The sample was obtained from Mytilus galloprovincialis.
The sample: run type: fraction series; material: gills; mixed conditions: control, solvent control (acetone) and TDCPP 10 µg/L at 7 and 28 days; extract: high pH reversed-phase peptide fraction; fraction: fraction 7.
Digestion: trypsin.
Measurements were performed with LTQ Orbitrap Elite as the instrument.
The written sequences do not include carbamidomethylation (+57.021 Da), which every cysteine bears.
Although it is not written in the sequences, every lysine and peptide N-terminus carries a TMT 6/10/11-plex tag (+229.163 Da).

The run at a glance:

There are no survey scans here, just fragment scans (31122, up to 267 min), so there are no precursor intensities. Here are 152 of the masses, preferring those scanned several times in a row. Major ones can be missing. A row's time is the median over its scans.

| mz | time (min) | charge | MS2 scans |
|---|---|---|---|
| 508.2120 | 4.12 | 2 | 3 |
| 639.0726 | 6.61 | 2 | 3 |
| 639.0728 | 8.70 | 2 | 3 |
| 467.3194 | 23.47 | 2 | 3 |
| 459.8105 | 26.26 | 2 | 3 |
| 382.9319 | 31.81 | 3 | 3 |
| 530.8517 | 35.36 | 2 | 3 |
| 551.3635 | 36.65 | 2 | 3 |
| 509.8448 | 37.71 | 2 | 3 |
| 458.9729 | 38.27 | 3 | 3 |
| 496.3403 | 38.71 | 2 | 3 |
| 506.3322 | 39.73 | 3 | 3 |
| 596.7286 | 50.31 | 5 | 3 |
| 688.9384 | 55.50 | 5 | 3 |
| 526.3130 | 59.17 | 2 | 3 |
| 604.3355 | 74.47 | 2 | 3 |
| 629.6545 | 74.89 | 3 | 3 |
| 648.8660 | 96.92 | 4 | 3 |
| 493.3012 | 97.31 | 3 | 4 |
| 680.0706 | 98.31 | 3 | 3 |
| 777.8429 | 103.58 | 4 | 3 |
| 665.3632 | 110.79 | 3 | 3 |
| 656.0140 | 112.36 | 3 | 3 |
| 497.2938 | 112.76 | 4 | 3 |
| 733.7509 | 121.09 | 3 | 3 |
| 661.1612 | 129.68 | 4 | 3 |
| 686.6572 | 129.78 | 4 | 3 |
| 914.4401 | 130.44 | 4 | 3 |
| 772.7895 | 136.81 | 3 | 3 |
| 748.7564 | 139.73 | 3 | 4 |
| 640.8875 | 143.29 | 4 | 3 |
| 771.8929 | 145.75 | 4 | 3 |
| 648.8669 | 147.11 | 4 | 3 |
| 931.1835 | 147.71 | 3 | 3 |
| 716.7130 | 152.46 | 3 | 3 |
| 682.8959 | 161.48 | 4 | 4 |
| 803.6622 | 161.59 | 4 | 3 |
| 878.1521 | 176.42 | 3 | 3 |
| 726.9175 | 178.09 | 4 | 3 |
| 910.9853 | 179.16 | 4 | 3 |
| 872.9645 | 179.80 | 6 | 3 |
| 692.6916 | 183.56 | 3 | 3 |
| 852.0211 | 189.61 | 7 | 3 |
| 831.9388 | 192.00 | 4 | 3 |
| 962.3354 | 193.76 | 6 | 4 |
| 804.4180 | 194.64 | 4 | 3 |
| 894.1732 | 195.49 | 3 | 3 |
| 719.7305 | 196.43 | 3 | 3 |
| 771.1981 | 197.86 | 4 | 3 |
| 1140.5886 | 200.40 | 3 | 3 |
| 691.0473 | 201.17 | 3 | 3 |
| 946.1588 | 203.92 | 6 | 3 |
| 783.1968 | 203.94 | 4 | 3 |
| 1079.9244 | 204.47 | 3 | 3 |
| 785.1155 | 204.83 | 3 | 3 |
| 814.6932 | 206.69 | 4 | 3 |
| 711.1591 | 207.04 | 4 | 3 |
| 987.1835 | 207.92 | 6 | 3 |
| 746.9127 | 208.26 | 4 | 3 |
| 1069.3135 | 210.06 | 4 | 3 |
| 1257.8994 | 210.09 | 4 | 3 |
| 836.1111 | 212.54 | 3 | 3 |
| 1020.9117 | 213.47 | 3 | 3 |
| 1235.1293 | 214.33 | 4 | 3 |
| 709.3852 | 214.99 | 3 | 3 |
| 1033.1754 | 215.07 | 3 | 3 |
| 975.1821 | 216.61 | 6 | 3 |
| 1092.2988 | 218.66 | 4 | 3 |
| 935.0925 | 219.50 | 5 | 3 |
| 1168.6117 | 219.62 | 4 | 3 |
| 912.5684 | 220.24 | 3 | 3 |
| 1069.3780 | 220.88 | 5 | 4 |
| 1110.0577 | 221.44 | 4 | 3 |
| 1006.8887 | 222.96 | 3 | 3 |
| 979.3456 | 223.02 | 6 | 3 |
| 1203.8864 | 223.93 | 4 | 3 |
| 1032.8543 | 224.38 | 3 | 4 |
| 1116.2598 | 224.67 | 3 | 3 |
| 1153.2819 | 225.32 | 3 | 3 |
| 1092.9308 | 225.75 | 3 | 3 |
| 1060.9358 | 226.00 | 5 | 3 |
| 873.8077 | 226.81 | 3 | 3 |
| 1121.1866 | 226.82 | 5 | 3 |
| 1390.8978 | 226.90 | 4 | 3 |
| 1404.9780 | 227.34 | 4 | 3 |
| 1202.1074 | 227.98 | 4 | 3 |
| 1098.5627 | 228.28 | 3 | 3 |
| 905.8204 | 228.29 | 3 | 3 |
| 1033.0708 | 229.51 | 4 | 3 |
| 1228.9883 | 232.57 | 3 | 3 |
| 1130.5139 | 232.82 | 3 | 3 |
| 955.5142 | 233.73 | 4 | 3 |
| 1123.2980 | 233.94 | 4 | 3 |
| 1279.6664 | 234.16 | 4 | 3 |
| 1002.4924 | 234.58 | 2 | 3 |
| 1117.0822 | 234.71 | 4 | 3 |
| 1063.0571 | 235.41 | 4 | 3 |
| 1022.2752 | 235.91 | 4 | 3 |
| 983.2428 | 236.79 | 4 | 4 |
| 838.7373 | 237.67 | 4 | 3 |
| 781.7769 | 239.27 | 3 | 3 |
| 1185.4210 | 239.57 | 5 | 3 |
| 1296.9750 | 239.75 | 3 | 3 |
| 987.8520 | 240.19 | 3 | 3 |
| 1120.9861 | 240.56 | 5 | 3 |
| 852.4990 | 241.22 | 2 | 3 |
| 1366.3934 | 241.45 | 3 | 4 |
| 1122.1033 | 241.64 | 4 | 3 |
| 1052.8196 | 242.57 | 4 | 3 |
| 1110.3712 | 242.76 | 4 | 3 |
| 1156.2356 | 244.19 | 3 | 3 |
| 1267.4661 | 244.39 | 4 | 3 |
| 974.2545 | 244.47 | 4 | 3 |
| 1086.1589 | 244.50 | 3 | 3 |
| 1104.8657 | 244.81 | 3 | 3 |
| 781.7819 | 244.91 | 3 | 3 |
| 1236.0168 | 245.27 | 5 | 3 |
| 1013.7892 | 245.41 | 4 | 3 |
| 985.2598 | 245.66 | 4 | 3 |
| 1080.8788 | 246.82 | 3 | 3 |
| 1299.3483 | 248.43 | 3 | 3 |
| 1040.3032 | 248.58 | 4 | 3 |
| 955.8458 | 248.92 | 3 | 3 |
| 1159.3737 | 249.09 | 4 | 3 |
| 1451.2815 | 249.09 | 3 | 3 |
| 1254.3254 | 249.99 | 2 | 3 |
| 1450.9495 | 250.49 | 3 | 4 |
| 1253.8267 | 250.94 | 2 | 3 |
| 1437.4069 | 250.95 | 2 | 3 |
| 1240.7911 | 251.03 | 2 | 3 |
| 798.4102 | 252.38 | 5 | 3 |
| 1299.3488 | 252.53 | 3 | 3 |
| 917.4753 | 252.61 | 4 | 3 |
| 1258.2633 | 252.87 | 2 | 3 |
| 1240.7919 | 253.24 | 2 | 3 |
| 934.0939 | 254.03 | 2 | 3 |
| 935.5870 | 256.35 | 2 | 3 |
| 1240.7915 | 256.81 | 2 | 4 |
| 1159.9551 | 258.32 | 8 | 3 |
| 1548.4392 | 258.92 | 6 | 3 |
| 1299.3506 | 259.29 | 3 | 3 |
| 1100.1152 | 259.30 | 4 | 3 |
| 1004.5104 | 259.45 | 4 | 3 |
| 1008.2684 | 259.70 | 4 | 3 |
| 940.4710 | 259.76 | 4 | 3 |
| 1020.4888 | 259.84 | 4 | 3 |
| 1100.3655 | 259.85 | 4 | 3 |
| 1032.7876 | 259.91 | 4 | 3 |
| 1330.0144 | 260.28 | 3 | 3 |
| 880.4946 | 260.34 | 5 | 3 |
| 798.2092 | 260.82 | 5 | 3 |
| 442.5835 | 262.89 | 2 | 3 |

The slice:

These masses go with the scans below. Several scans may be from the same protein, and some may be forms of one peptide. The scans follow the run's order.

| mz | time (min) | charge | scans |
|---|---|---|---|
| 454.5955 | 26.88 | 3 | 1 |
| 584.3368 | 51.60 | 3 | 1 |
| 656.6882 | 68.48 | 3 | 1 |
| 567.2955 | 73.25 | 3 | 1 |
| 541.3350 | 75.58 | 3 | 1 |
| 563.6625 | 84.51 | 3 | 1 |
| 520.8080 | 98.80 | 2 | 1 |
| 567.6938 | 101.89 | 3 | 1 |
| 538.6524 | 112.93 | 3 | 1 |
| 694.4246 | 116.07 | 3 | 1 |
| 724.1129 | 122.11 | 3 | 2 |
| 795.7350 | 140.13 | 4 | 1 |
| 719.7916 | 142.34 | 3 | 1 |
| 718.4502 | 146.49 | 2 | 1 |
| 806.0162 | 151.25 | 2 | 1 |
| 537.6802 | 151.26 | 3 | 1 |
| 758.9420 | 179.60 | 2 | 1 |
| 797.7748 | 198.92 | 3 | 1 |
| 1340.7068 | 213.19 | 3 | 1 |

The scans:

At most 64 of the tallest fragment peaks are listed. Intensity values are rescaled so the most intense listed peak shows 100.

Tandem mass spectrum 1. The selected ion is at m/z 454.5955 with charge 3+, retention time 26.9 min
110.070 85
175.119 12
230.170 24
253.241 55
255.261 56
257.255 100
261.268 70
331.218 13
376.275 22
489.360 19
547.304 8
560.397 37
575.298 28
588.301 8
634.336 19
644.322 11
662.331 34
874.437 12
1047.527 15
Proposed sequence: unidentified

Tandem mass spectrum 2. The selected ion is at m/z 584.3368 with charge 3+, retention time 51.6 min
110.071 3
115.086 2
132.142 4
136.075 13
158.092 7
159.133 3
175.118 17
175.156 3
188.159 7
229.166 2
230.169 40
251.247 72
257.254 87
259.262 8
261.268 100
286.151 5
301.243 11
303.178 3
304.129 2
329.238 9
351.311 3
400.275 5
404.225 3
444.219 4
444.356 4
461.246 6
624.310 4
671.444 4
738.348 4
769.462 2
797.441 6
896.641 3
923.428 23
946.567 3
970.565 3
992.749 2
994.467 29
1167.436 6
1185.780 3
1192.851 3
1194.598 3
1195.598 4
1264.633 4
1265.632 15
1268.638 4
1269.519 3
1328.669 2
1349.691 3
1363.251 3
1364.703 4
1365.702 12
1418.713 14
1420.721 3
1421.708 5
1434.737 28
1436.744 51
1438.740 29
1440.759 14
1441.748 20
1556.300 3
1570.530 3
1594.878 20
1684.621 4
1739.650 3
Proposed sequence: VAKAGGANYGTGAR
Match probability: 99%
Source protein: ADF-H domain-containing protein (MGAL_10B004338, A0A8B6CBH0)
Annotated peaks:
136.075	imm. Y
158.092	y1-NH3+
175.118	y1+
230.169	whole tag
286.151	y3-NH3+
301.243	a1+
303.178	y3+
329.238	b1+
400.275	b2+
404.225	y4+
444.219	y5-NH3+
461.246	y5+
624.310	y6+
738.348	y7+
923.428	y10+
994.467	y11+

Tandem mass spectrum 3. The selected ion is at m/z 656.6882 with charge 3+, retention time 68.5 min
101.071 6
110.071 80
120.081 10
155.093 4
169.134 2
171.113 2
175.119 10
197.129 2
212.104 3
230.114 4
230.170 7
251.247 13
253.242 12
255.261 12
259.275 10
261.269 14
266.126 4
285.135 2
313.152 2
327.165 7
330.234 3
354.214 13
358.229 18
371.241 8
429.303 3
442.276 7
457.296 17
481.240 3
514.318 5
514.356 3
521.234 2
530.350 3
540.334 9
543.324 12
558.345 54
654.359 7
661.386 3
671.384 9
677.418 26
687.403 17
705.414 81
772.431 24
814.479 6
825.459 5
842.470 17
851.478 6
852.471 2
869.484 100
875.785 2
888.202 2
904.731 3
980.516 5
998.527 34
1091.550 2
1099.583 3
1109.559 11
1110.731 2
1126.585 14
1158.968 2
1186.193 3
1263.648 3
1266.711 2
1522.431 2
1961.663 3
Proposed sequence: QVTFHQEPTQTAPVR
Match probability: 99%
Source protein: Domain of unknown function with conserved HDNR motif domain-containing protein (MGAL_10B056787, A0A8B6DWI9)
Annotated peaks:
101.071	imm. Q
110.071	imm. H
120.081	imm. F
169.134	internal PV-CO
175.119	y1+
197.129	internal PV
212.104	internal TQ-H2O
230.114	internal TQ
230.170	whole tag
266.126	internal HQ
285.135	internal FH
327.165	internal PTQ
330.234	a1+
354.214	y3-NH3+
358.229	b1+
371.241	y3+
429.303	a2+
442.276	y4+
457.296	b2+
530.350	a3+
540.334	b3-H2O+
543.324	y5+
558.345	b3+
654.359	y6-NH3+
671.384	y6+
677.418	a4+
687.403	b4-H2O+
705.414	b4+
772.431	y7+
814.479	a5+
842.470	b5+
851.478	y8-H2O+
869.484	y8+
980.516	y9-H2O+
998.527	y9+
1099.583	b7+
1109.559	y10-NH3+
1126.585	y10+
1263.648	y11+

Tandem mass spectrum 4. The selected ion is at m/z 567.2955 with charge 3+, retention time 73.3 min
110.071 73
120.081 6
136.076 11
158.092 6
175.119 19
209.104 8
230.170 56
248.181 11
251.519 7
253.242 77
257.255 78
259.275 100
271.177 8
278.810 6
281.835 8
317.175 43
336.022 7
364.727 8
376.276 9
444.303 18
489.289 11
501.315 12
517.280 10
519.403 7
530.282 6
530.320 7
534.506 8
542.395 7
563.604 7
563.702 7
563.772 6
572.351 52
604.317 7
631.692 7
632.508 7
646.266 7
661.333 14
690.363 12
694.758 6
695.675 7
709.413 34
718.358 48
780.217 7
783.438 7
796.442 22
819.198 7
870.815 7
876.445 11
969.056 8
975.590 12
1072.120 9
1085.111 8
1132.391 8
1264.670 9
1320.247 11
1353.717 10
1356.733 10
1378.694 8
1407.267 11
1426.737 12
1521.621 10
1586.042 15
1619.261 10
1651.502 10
Proposed sequence: ESASGGWSHANVLR
Match probability: 99%
Source protein: 60 kDa SS-A/Ro ribonucleoprotein (MGAL_10B068729, A0A8B6H887)
Annotated peaks:
110.071	imm. H
158.092	y1-NH3+
175.119	y1+
230.170	whole tag
271.177	y2-NH3+
489.289	a3+
501.315	y4+
517.280	b3+
572.351	y5+
604.317	b4+
661.333	b5+
690.363	a6+
709.413	y6+
718.358	b6+
796.442	y7+

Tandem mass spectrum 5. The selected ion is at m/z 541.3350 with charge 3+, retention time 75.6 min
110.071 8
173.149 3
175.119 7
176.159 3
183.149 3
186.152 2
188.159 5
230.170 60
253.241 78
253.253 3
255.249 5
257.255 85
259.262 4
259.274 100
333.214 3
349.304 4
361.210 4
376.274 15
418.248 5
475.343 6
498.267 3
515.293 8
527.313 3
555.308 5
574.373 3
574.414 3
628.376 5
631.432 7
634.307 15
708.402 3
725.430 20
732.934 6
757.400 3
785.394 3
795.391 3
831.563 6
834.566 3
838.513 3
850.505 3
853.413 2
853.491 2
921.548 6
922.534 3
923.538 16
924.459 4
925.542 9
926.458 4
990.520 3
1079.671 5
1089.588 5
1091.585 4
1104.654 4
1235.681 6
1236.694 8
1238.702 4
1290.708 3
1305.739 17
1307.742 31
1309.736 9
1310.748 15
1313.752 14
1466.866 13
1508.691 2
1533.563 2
Proposed sequence: MSADKGVVK
Match probability: 90%
Source protein: ADF-H domain-containing protein (MGAL_10B004338, A0A8B6CBH0)
Annotated peaks:
230.170	whole tag
333.214	a1+
361.210	b1+
376.274	y1+
475.343	y2+
574.414	y3+
631.432	y4+
634.307	b4+
Likely co-fragmented peptide: TSHTEIPIGPSVR (3+), giving y1+ 175.119, b2+ 418.248, y5+ 515.293, b3+ 555.308, y6+ 628.376, y7+ 725.430, b5+ 785.394, y8+ 838.513

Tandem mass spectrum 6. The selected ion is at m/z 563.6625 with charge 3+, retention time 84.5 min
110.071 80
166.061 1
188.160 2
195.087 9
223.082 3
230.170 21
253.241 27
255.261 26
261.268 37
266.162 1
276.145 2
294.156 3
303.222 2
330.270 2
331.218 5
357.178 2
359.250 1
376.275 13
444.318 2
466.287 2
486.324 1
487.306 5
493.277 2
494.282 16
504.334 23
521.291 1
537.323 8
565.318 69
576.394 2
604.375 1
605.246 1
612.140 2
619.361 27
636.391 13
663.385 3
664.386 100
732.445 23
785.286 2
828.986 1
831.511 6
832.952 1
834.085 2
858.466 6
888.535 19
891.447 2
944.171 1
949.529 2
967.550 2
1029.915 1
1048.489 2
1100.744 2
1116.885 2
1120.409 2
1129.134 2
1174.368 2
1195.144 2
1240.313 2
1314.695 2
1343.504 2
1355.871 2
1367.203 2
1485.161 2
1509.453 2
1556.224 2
Proposed sequence: TYAVHGVIDQK
Match probability: 99%
Source protein: SH3 domain-containing protein (MGAL_10B073607, A0A8B6HA24)
Annotated peaks:
110.071	imm. H
195.087	internal HG
230.170	whole tag
294.156	internal VHG
303.222	a1+
331.218	b1+
357.178	internal IDQ
359.250	y1-NH3+
376.275	y1+
466.287	a2+
486.324	y2-H2O+
487.306	y2-NH3+
494.282	b2+
504.334	y2+
537.323	a3+
565.318	b3+
619.361	y3+
636.391	a4+
664.386	b4+
732.445	y4+
831.511	y5+
858.466	b6+
888.535	y6+

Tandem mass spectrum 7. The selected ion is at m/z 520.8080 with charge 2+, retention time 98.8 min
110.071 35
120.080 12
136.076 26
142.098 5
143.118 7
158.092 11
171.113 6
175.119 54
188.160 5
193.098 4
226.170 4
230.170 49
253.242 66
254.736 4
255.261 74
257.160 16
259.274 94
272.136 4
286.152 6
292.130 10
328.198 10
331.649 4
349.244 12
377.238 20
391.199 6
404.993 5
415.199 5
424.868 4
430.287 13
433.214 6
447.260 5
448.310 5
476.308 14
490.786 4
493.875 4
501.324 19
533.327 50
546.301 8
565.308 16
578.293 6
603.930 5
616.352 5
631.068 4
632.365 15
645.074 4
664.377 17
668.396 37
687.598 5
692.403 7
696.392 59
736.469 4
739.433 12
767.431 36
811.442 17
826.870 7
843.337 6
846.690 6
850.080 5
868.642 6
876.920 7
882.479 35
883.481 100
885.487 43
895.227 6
Proposed sequence: FVGYAVR
Match probability: 99%
Source protein: TEPP protein (MGAL_10B057165, A0A8B6EWV8)
Annotated peaks:
120.080	imm. F
136.076	imm. Y
158.092	y1-NH3+
175.119	y1+
230.170	whole tag
257.160	y2-NH3+
292.130	internal GYA
328.198	y3-NH3+
349.244	a1+
377.238	b1+
391.199	internal VGYA
448.310	a2+
476.308	b2+
533.327	b3+
565.308	y5+
664.377	y6+
668.396	a4+
696.392	b4+
739.433	a5+
767.431	b5+

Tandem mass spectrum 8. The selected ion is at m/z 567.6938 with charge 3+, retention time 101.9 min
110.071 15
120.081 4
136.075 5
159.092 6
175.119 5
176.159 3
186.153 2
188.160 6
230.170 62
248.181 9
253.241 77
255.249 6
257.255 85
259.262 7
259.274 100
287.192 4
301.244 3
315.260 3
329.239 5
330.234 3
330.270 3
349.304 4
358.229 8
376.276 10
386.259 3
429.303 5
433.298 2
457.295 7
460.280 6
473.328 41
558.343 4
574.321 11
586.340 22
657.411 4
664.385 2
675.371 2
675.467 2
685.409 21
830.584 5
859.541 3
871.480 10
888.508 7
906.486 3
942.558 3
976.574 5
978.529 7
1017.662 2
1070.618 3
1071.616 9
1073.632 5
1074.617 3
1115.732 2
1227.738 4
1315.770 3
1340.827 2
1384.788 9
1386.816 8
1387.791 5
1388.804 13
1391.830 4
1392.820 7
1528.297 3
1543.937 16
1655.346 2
Proposed sequence: GAVEVWKPK
Match probability: 99%
Source protein: LIM domain-binding protein 3 (MGAL_10B019870, A0A8B6FH76)
Annotated peaks:
159.092	imm. W
230.170	whole tag
287.192	b1+
330.234	a2+
358.229	b2+
376.276	y1+
429.303	a3+
457.295	b3+
473.328	y2+
558.343	a4+
586.340	b4+
657.411	a5+
685.409	b5+
830.584	y3+
871.480	b6+
1115.732	y5+
1227.738	y6-NH3+

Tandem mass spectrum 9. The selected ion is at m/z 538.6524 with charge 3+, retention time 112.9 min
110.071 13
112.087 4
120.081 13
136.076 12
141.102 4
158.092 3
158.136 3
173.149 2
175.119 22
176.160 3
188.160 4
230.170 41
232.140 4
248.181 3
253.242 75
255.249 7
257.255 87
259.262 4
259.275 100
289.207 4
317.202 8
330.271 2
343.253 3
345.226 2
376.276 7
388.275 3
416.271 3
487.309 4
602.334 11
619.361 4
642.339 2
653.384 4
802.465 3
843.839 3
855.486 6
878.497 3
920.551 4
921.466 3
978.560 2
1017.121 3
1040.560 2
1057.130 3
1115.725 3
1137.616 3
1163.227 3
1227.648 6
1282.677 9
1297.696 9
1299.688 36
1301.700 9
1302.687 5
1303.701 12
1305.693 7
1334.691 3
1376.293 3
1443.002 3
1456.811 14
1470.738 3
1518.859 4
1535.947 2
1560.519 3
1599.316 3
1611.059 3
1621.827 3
Proposed sequence: SVADKFYLGR
Match probability: 90%
Source protein: Neurexin (MGAL_10B038868, A0A8B6DK71)
Annotated peaks:
112.087	imm. R-NH3
120.081	imm. F
136.076	imm. Y
158.092	y1-NH3+
175.119	y1+
230.170	whole tag
232.140	y2+
289.207	a1+
317.202	b1+
345.226	y3+
388.275	a2+
416.271	b2+
487.309	b3+
602.334	b4+

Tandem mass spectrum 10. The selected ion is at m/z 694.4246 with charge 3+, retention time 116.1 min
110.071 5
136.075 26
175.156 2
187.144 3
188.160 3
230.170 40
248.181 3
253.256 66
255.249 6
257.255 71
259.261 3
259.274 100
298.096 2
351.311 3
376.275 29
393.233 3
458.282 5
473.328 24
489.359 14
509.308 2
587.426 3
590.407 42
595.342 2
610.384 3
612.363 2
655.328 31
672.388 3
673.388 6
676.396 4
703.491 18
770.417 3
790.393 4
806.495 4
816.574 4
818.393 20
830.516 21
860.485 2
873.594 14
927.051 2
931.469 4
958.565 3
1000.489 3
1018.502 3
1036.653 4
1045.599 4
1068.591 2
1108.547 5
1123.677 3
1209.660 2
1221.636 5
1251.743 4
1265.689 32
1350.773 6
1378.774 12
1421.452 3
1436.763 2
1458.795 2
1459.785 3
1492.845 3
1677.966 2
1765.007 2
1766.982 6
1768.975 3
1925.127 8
Proposed sequence: KQDQSYGLITIK
Match probability: 99%
Source protein: SH3 domain-containing protein (MGAL_10B073607, A0A8B6HA24)
Annotated peaks:
136.075	imm. Y
230.170	whole tag
376.275	y1+
489.359	y2+
587.426	b1+
590.407	y3+
703.491	y4+
816.574	y5+
830.516	b3+
873.594	y6+
958.565	b4+
1036.653	y7+
1045.599	b5+
1123.677	y8+
1251.743	y9+
1265.689	b7+
1350.773	a8+
1378.774	b8+

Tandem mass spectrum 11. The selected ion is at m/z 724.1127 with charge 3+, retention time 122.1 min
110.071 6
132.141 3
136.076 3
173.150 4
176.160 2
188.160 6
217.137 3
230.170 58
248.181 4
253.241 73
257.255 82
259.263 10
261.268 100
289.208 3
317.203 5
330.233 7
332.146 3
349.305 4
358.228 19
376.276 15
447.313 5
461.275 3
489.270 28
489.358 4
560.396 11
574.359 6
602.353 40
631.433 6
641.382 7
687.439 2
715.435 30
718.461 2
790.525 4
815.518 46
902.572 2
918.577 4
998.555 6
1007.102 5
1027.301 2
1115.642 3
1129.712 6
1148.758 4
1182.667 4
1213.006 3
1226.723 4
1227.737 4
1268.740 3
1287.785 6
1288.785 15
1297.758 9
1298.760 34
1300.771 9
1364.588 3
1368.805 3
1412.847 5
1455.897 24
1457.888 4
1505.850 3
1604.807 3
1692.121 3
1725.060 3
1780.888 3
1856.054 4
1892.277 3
Proposed sequence: QMILPGEKPSALAK
Match probability: 99%
Source protein: AP-3 complex subunit beta (MGAL_10B084364, A0A8B6DV25)
Annotated peaks:
230.170	whole tag
330.233	a1+
358.228	b1+
376.276	y1+
447.313	y2+
461.275	a2+
489.270	b2+
560.396	y3+
574.359	a3+
602.353	b3+
631.433	y4+
641.382	internal PGEK
687.439	a4+
715.435	b4+
718.461	y5+
815.518	y6+
998.555	b7+
1455.897	y10+

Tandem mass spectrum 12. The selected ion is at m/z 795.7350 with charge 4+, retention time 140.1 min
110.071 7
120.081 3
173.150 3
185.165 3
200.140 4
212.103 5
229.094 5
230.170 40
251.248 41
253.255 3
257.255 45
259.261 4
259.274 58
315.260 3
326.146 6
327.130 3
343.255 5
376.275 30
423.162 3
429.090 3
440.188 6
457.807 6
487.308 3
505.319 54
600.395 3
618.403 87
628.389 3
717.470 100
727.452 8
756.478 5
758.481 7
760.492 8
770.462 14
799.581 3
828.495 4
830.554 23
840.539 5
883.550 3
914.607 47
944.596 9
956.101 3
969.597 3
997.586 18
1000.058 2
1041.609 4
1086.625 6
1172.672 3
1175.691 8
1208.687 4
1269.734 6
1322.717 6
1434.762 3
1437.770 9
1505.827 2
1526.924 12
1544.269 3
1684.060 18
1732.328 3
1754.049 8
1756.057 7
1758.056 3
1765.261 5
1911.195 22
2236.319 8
Proposed sequence: LVKDPSKLDINPNNNIVIEK
Match probability: 99%
Source protein: SH3 domain-containing protein (MGAL_10B073607, A0A8B6HA24)
Annotated peaks:
212.103	internal NP
229.094	internal NN
230.170	whole tag
315.260	a1+
326.146	internal NPN
343.255	b1+
376.275	y1+
440.188	internal NPNN
457.807	b4++
487.308	y2-H2O+
505.319	y2+
600.395	y3-H2O+
618.403	y3+
717.470	y4+
770.462	internal PSKLD
799.581	b3+
830.554	y5+
883.550	internal PSKLDI
914.607	b4+
944.596	y6+
956.101	b11++
1041.609	y14++
1172.672	y8+
1175.691	b15++
1269.734	y9+
1684.060	b9+
1911.195	b11+
2236.319	b14+

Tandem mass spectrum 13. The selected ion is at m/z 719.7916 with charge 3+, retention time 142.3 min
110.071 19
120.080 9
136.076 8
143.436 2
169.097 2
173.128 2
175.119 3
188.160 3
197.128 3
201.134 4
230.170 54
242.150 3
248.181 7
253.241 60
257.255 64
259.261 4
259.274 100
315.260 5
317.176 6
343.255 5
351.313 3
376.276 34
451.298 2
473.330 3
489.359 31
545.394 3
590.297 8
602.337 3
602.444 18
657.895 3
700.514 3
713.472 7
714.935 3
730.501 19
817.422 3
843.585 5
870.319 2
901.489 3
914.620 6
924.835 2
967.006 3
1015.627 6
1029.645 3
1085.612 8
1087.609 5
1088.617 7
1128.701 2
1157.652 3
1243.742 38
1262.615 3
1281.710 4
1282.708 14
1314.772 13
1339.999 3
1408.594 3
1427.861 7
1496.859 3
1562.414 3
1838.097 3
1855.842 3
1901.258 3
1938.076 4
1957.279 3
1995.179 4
Proposed sequence: no confident match

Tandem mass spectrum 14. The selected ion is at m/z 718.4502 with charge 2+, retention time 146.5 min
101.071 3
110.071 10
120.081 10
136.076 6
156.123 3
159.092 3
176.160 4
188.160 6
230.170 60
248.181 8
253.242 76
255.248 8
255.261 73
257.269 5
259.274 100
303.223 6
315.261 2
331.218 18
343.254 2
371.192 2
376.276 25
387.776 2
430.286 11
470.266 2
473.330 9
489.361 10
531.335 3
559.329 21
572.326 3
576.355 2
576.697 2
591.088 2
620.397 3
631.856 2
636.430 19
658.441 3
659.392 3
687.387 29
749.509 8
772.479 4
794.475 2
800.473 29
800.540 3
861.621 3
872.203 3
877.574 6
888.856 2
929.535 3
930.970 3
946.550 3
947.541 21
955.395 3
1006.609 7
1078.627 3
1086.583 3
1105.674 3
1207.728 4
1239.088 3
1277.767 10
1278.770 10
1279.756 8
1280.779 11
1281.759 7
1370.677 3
Proposed sequence: TVEQLFIK
Match probability: 99%
Source protein: Fibronectin type-III domain-containing protein (MGAL_10B018343, A0A8B6G0F8)
Annotated peaks:
101.071	imm. Q
120.081	imm. F
230.170	whole tag
303.223	a1+
331.218	b1+
371.192	internal EQL
376.276	y1+
430.286	b2+
489.361	y2+
531.335	a3+
559.329	b3+
636.430	y3+
659.392	a4+
687.387	b4+
749.509	y4+
772.479	a5+
800.473	b5+
877.574	y5+
929.535	b6-H2O+
947.541	b6+
1006.609	y6+
1105.674	y7+

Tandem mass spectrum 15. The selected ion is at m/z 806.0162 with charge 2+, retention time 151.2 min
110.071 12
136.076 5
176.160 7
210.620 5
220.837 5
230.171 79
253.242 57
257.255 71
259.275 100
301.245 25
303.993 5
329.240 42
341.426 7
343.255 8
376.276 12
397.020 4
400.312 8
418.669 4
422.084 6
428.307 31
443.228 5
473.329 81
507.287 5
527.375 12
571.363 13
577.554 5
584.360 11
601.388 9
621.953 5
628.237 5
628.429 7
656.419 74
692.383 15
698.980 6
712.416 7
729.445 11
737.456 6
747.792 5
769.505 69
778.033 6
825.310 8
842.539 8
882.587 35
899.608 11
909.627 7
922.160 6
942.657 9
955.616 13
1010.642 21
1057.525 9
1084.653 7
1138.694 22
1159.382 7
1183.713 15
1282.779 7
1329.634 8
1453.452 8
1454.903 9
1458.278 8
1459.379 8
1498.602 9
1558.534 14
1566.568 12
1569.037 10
Proposed sequence: VVVELLQQPK
Match probability: 99%
Source protein: SH3 domain-containing protein (MGAL_10B073607, A0A8B6HA24)
Annotated peaks:
230.171	whole tag
301.245	a1+
329.240	b1+
376.276	y1+
400.312	a2+
428.307	b2+
473.329	y2+
527.375	b3+
584.360	y3-NH3+
601.388	y3+
656.419	b4+
712.416	y4-NH3+
729.445	y4+
769.505	b5+
842.539	y5+
882.587	b6+
955.616	y6+
1010.642	b7+
1084.653	y7+
1138.694	b8+

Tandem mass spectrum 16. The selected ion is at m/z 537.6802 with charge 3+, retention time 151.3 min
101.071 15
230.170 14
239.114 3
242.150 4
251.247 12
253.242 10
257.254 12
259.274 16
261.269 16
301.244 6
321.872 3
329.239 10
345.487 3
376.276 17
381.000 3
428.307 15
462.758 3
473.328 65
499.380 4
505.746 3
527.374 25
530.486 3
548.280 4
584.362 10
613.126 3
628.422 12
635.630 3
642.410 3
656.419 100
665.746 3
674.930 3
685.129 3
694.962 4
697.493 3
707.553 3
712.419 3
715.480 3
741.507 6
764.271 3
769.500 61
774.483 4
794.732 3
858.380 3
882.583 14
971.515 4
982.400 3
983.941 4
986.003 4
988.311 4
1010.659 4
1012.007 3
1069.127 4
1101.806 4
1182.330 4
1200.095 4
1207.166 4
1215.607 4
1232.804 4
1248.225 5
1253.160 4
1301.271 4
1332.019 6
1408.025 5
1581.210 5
Same neutral mass as scan 15, in a different charge state and at about the same time. The peaks in common include that scan's b1+, b2+, b3+, b4+, b5+, b6+, y1+ and y2+.
Proposed sequence: VVVELLQQPK
Match probability: 99%
Source protein: SH3 domain-containing protein (MGAL_10B073607, A0A8B6HA24)
Annotated peaks:
101.071	imm. Q
230.170	whole tag
242.150	internal LQ
301.244	a1+
329.239	b1+
376.276	y1+
428.307	b2+
473.328	y2+
499.380	a3+
527.374	b3+
584.362	y3-NH3+
628.422	a4+
656.419	b4+
712.419	y4-NH3+
741.507	a5+
769.500	b5+
882.583	b6+

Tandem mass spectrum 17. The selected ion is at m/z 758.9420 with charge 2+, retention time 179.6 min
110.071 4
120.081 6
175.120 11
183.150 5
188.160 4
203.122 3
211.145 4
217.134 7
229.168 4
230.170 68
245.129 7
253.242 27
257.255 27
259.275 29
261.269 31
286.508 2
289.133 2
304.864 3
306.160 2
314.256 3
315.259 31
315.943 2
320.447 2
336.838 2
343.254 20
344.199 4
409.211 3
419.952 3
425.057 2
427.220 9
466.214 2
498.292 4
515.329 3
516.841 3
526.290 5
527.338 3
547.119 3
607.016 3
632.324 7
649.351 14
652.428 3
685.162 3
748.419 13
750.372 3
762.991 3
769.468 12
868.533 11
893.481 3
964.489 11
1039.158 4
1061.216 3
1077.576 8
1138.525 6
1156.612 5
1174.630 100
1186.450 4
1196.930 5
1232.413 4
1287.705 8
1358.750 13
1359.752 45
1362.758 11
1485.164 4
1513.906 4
Proposed sequence: IPLSEVPFVMR
Match probability: 99%
Source protein: Cilia- and flagella-associated protein 251 (MGAL_10B054401, A0A8B6G643)
Annotated peaks:
120.081	imm. F
175.120	y1+
230.170	whole tag
289.133	y2-NH3+
306.160	y2+
315.259	a1+
343.254	b1+
344.199	internal VPF
427.220	internal PLSE
526.290	internal PLSEV
632.324	y5-NH3+
649.351	y5+
748.419	y6+
769.468	b5+
868.533	b6+
964.489	y8+
1077.576	y9+
1156.612	y10-H2O+
1174.630	y10+

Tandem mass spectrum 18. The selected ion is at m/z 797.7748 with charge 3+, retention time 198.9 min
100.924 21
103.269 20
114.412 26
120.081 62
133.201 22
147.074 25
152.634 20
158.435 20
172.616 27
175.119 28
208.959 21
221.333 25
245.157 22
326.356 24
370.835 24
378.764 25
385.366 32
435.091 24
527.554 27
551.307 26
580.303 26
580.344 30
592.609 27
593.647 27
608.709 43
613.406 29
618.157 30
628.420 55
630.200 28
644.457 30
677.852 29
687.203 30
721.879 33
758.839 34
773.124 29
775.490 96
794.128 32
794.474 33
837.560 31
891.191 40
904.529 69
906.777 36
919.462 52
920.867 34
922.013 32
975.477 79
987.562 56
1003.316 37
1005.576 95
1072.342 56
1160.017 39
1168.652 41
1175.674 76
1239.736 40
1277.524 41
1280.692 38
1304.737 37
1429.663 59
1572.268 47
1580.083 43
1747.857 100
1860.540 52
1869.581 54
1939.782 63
Proposed sequence: LLTAFETLGIQTSQGNAIER
Match probability: 90%
Source protein: Cilia- and flagella-associated protein 251 (MGAL_10B054401, A0A8B6G643)
Annotated peaks:
120.081	imm. F
175.119	y1+
628.420	b4+
775.490	b5+
904.529	b6+
975.477	y9+
987.562	b7-H2O+
1005.576	b7+
1175.674	b9+

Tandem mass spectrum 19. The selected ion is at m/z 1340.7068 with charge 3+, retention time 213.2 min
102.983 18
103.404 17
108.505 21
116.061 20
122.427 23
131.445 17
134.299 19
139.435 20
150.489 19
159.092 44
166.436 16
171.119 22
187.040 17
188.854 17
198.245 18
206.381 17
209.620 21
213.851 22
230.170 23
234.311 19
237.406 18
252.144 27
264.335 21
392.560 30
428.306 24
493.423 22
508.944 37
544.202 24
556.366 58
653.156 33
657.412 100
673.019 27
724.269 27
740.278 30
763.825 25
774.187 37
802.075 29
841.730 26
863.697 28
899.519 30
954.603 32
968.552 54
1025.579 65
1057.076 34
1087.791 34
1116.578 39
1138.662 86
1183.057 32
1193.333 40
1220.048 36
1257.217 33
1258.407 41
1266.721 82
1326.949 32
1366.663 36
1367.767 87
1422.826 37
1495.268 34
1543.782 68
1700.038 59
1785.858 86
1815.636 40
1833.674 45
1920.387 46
Proposed sequence: VVQTPVDGIQTPTWILAADGADIQNAHASLSEIGFR
Match probability: 90%
Source protein: Uncharacterized protein (MGAL_10B059745, A0A8B6DMI2)
Annotated peaks:
159.092	imm. W
230.170	whole tag
428.306	b2+
556.366	b3+
657.412	b4+
968.552	b7+
1025.579	b8+
1116.578	y10+
1138.662	b9+
1266.721	b10+
1367.767	b11+

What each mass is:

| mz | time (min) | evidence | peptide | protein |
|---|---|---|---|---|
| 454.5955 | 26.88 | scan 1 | unknown | - |
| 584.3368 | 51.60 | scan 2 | VAKAGGANYGTGAR | ADF-H domain-containing protein (A0A8B6CBH0) |
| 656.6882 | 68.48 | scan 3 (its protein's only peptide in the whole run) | QVTFHQEPTQTAPVR | Domain of unknown function with conserved HDNR motif domain-containing protein (A0A8B6DWI9) (rests on one peptide) |
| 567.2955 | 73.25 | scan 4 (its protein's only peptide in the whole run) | ESASGGWSHANVLR | 60 kDa SS-A/Ro ribonucleoprotein (A0A8B6H887) (rests on one peptide) |
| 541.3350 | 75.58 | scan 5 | MSADKGVVK | ADF-H domain-containing protein (A0A8B6CBH0) |
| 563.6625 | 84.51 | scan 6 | TYAVHGVIDQK | SH3 domain-containing protein (A0A8B6HA24) |
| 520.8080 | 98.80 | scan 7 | FVGYAVR | TEPP protein (A0A8B6EWV8) |
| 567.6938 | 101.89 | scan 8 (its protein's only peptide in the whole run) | GAVEVWKPK | LIM domain-binding protein 3 (A0A8B6FH76) (rests on one peptide) |
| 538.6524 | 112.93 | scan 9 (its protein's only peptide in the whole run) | SVADKFYLGR | Neurexin (A0A8B6DK71) (rests on one peptide) |
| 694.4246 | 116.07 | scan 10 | KQDQSYGLITIK | SH3 domain-containing protein (A0A8B6HA24) |
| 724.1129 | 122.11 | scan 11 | QMILPGEKPSALAK | AP-3 complex subunit beta (A0A8B6DV25) |
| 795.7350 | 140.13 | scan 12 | LVKDPSKLDINPNNNIVIEK | SH3 domain-containing protein (A0A8B6HA24) |
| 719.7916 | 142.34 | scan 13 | unknown | - |
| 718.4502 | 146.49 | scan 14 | TVEQLFIK | Fibronectin type-III domain-containing protein (A0A8B6G0F8) |
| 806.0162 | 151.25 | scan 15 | VVVELLQQPK | SH3 domain-containing protein (A0A8B6HA24) |
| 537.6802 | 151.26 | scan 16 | VVVELLQQPK | SH3 domain-containing protein (A0A8B6HA24) |
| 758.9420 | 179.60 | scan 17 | IPLSEVPFVMR | Cilia- and flagella-associated protein 251 (A0A8B6G643) |
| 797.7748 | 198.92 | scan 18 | LLTAFETLGIQTSQGNAIER | Cilia- and flagella-associated protein 251 (A0A8B6G643) |
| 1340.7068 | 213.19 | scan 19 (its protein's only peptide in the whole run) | VVQTPVDGIQTPTWILAADGADIQNAHASLSEIGFR | Uncharacterized protein (A0A8B6DMI2) (rests on one peptide) |

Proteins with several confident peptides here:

- Scans 2 and 5: 2 peptides of ADF-H domain-containing protein (MGAL_10B004338, A0A8B6CBH0). These scans cover residues 1-9 and 36-49 of its 49 residues.
- Scans 6, 10, 12, 15 and 16: 4 peptides of SH3 domain-containing protein (MGAL_10B073607, A0A8B6HA24). These scans cover residues 517-526, 724-735, 814-824 and 871-890 of its 916 residues.
- Scans 17 and 18: 2 peptides of Cilia- and flagella-associated protein 251 (MGAL_10B054401, A0A8B6G643). These scans cover residues 939-949 and 1005-1024 of its 1025 residues.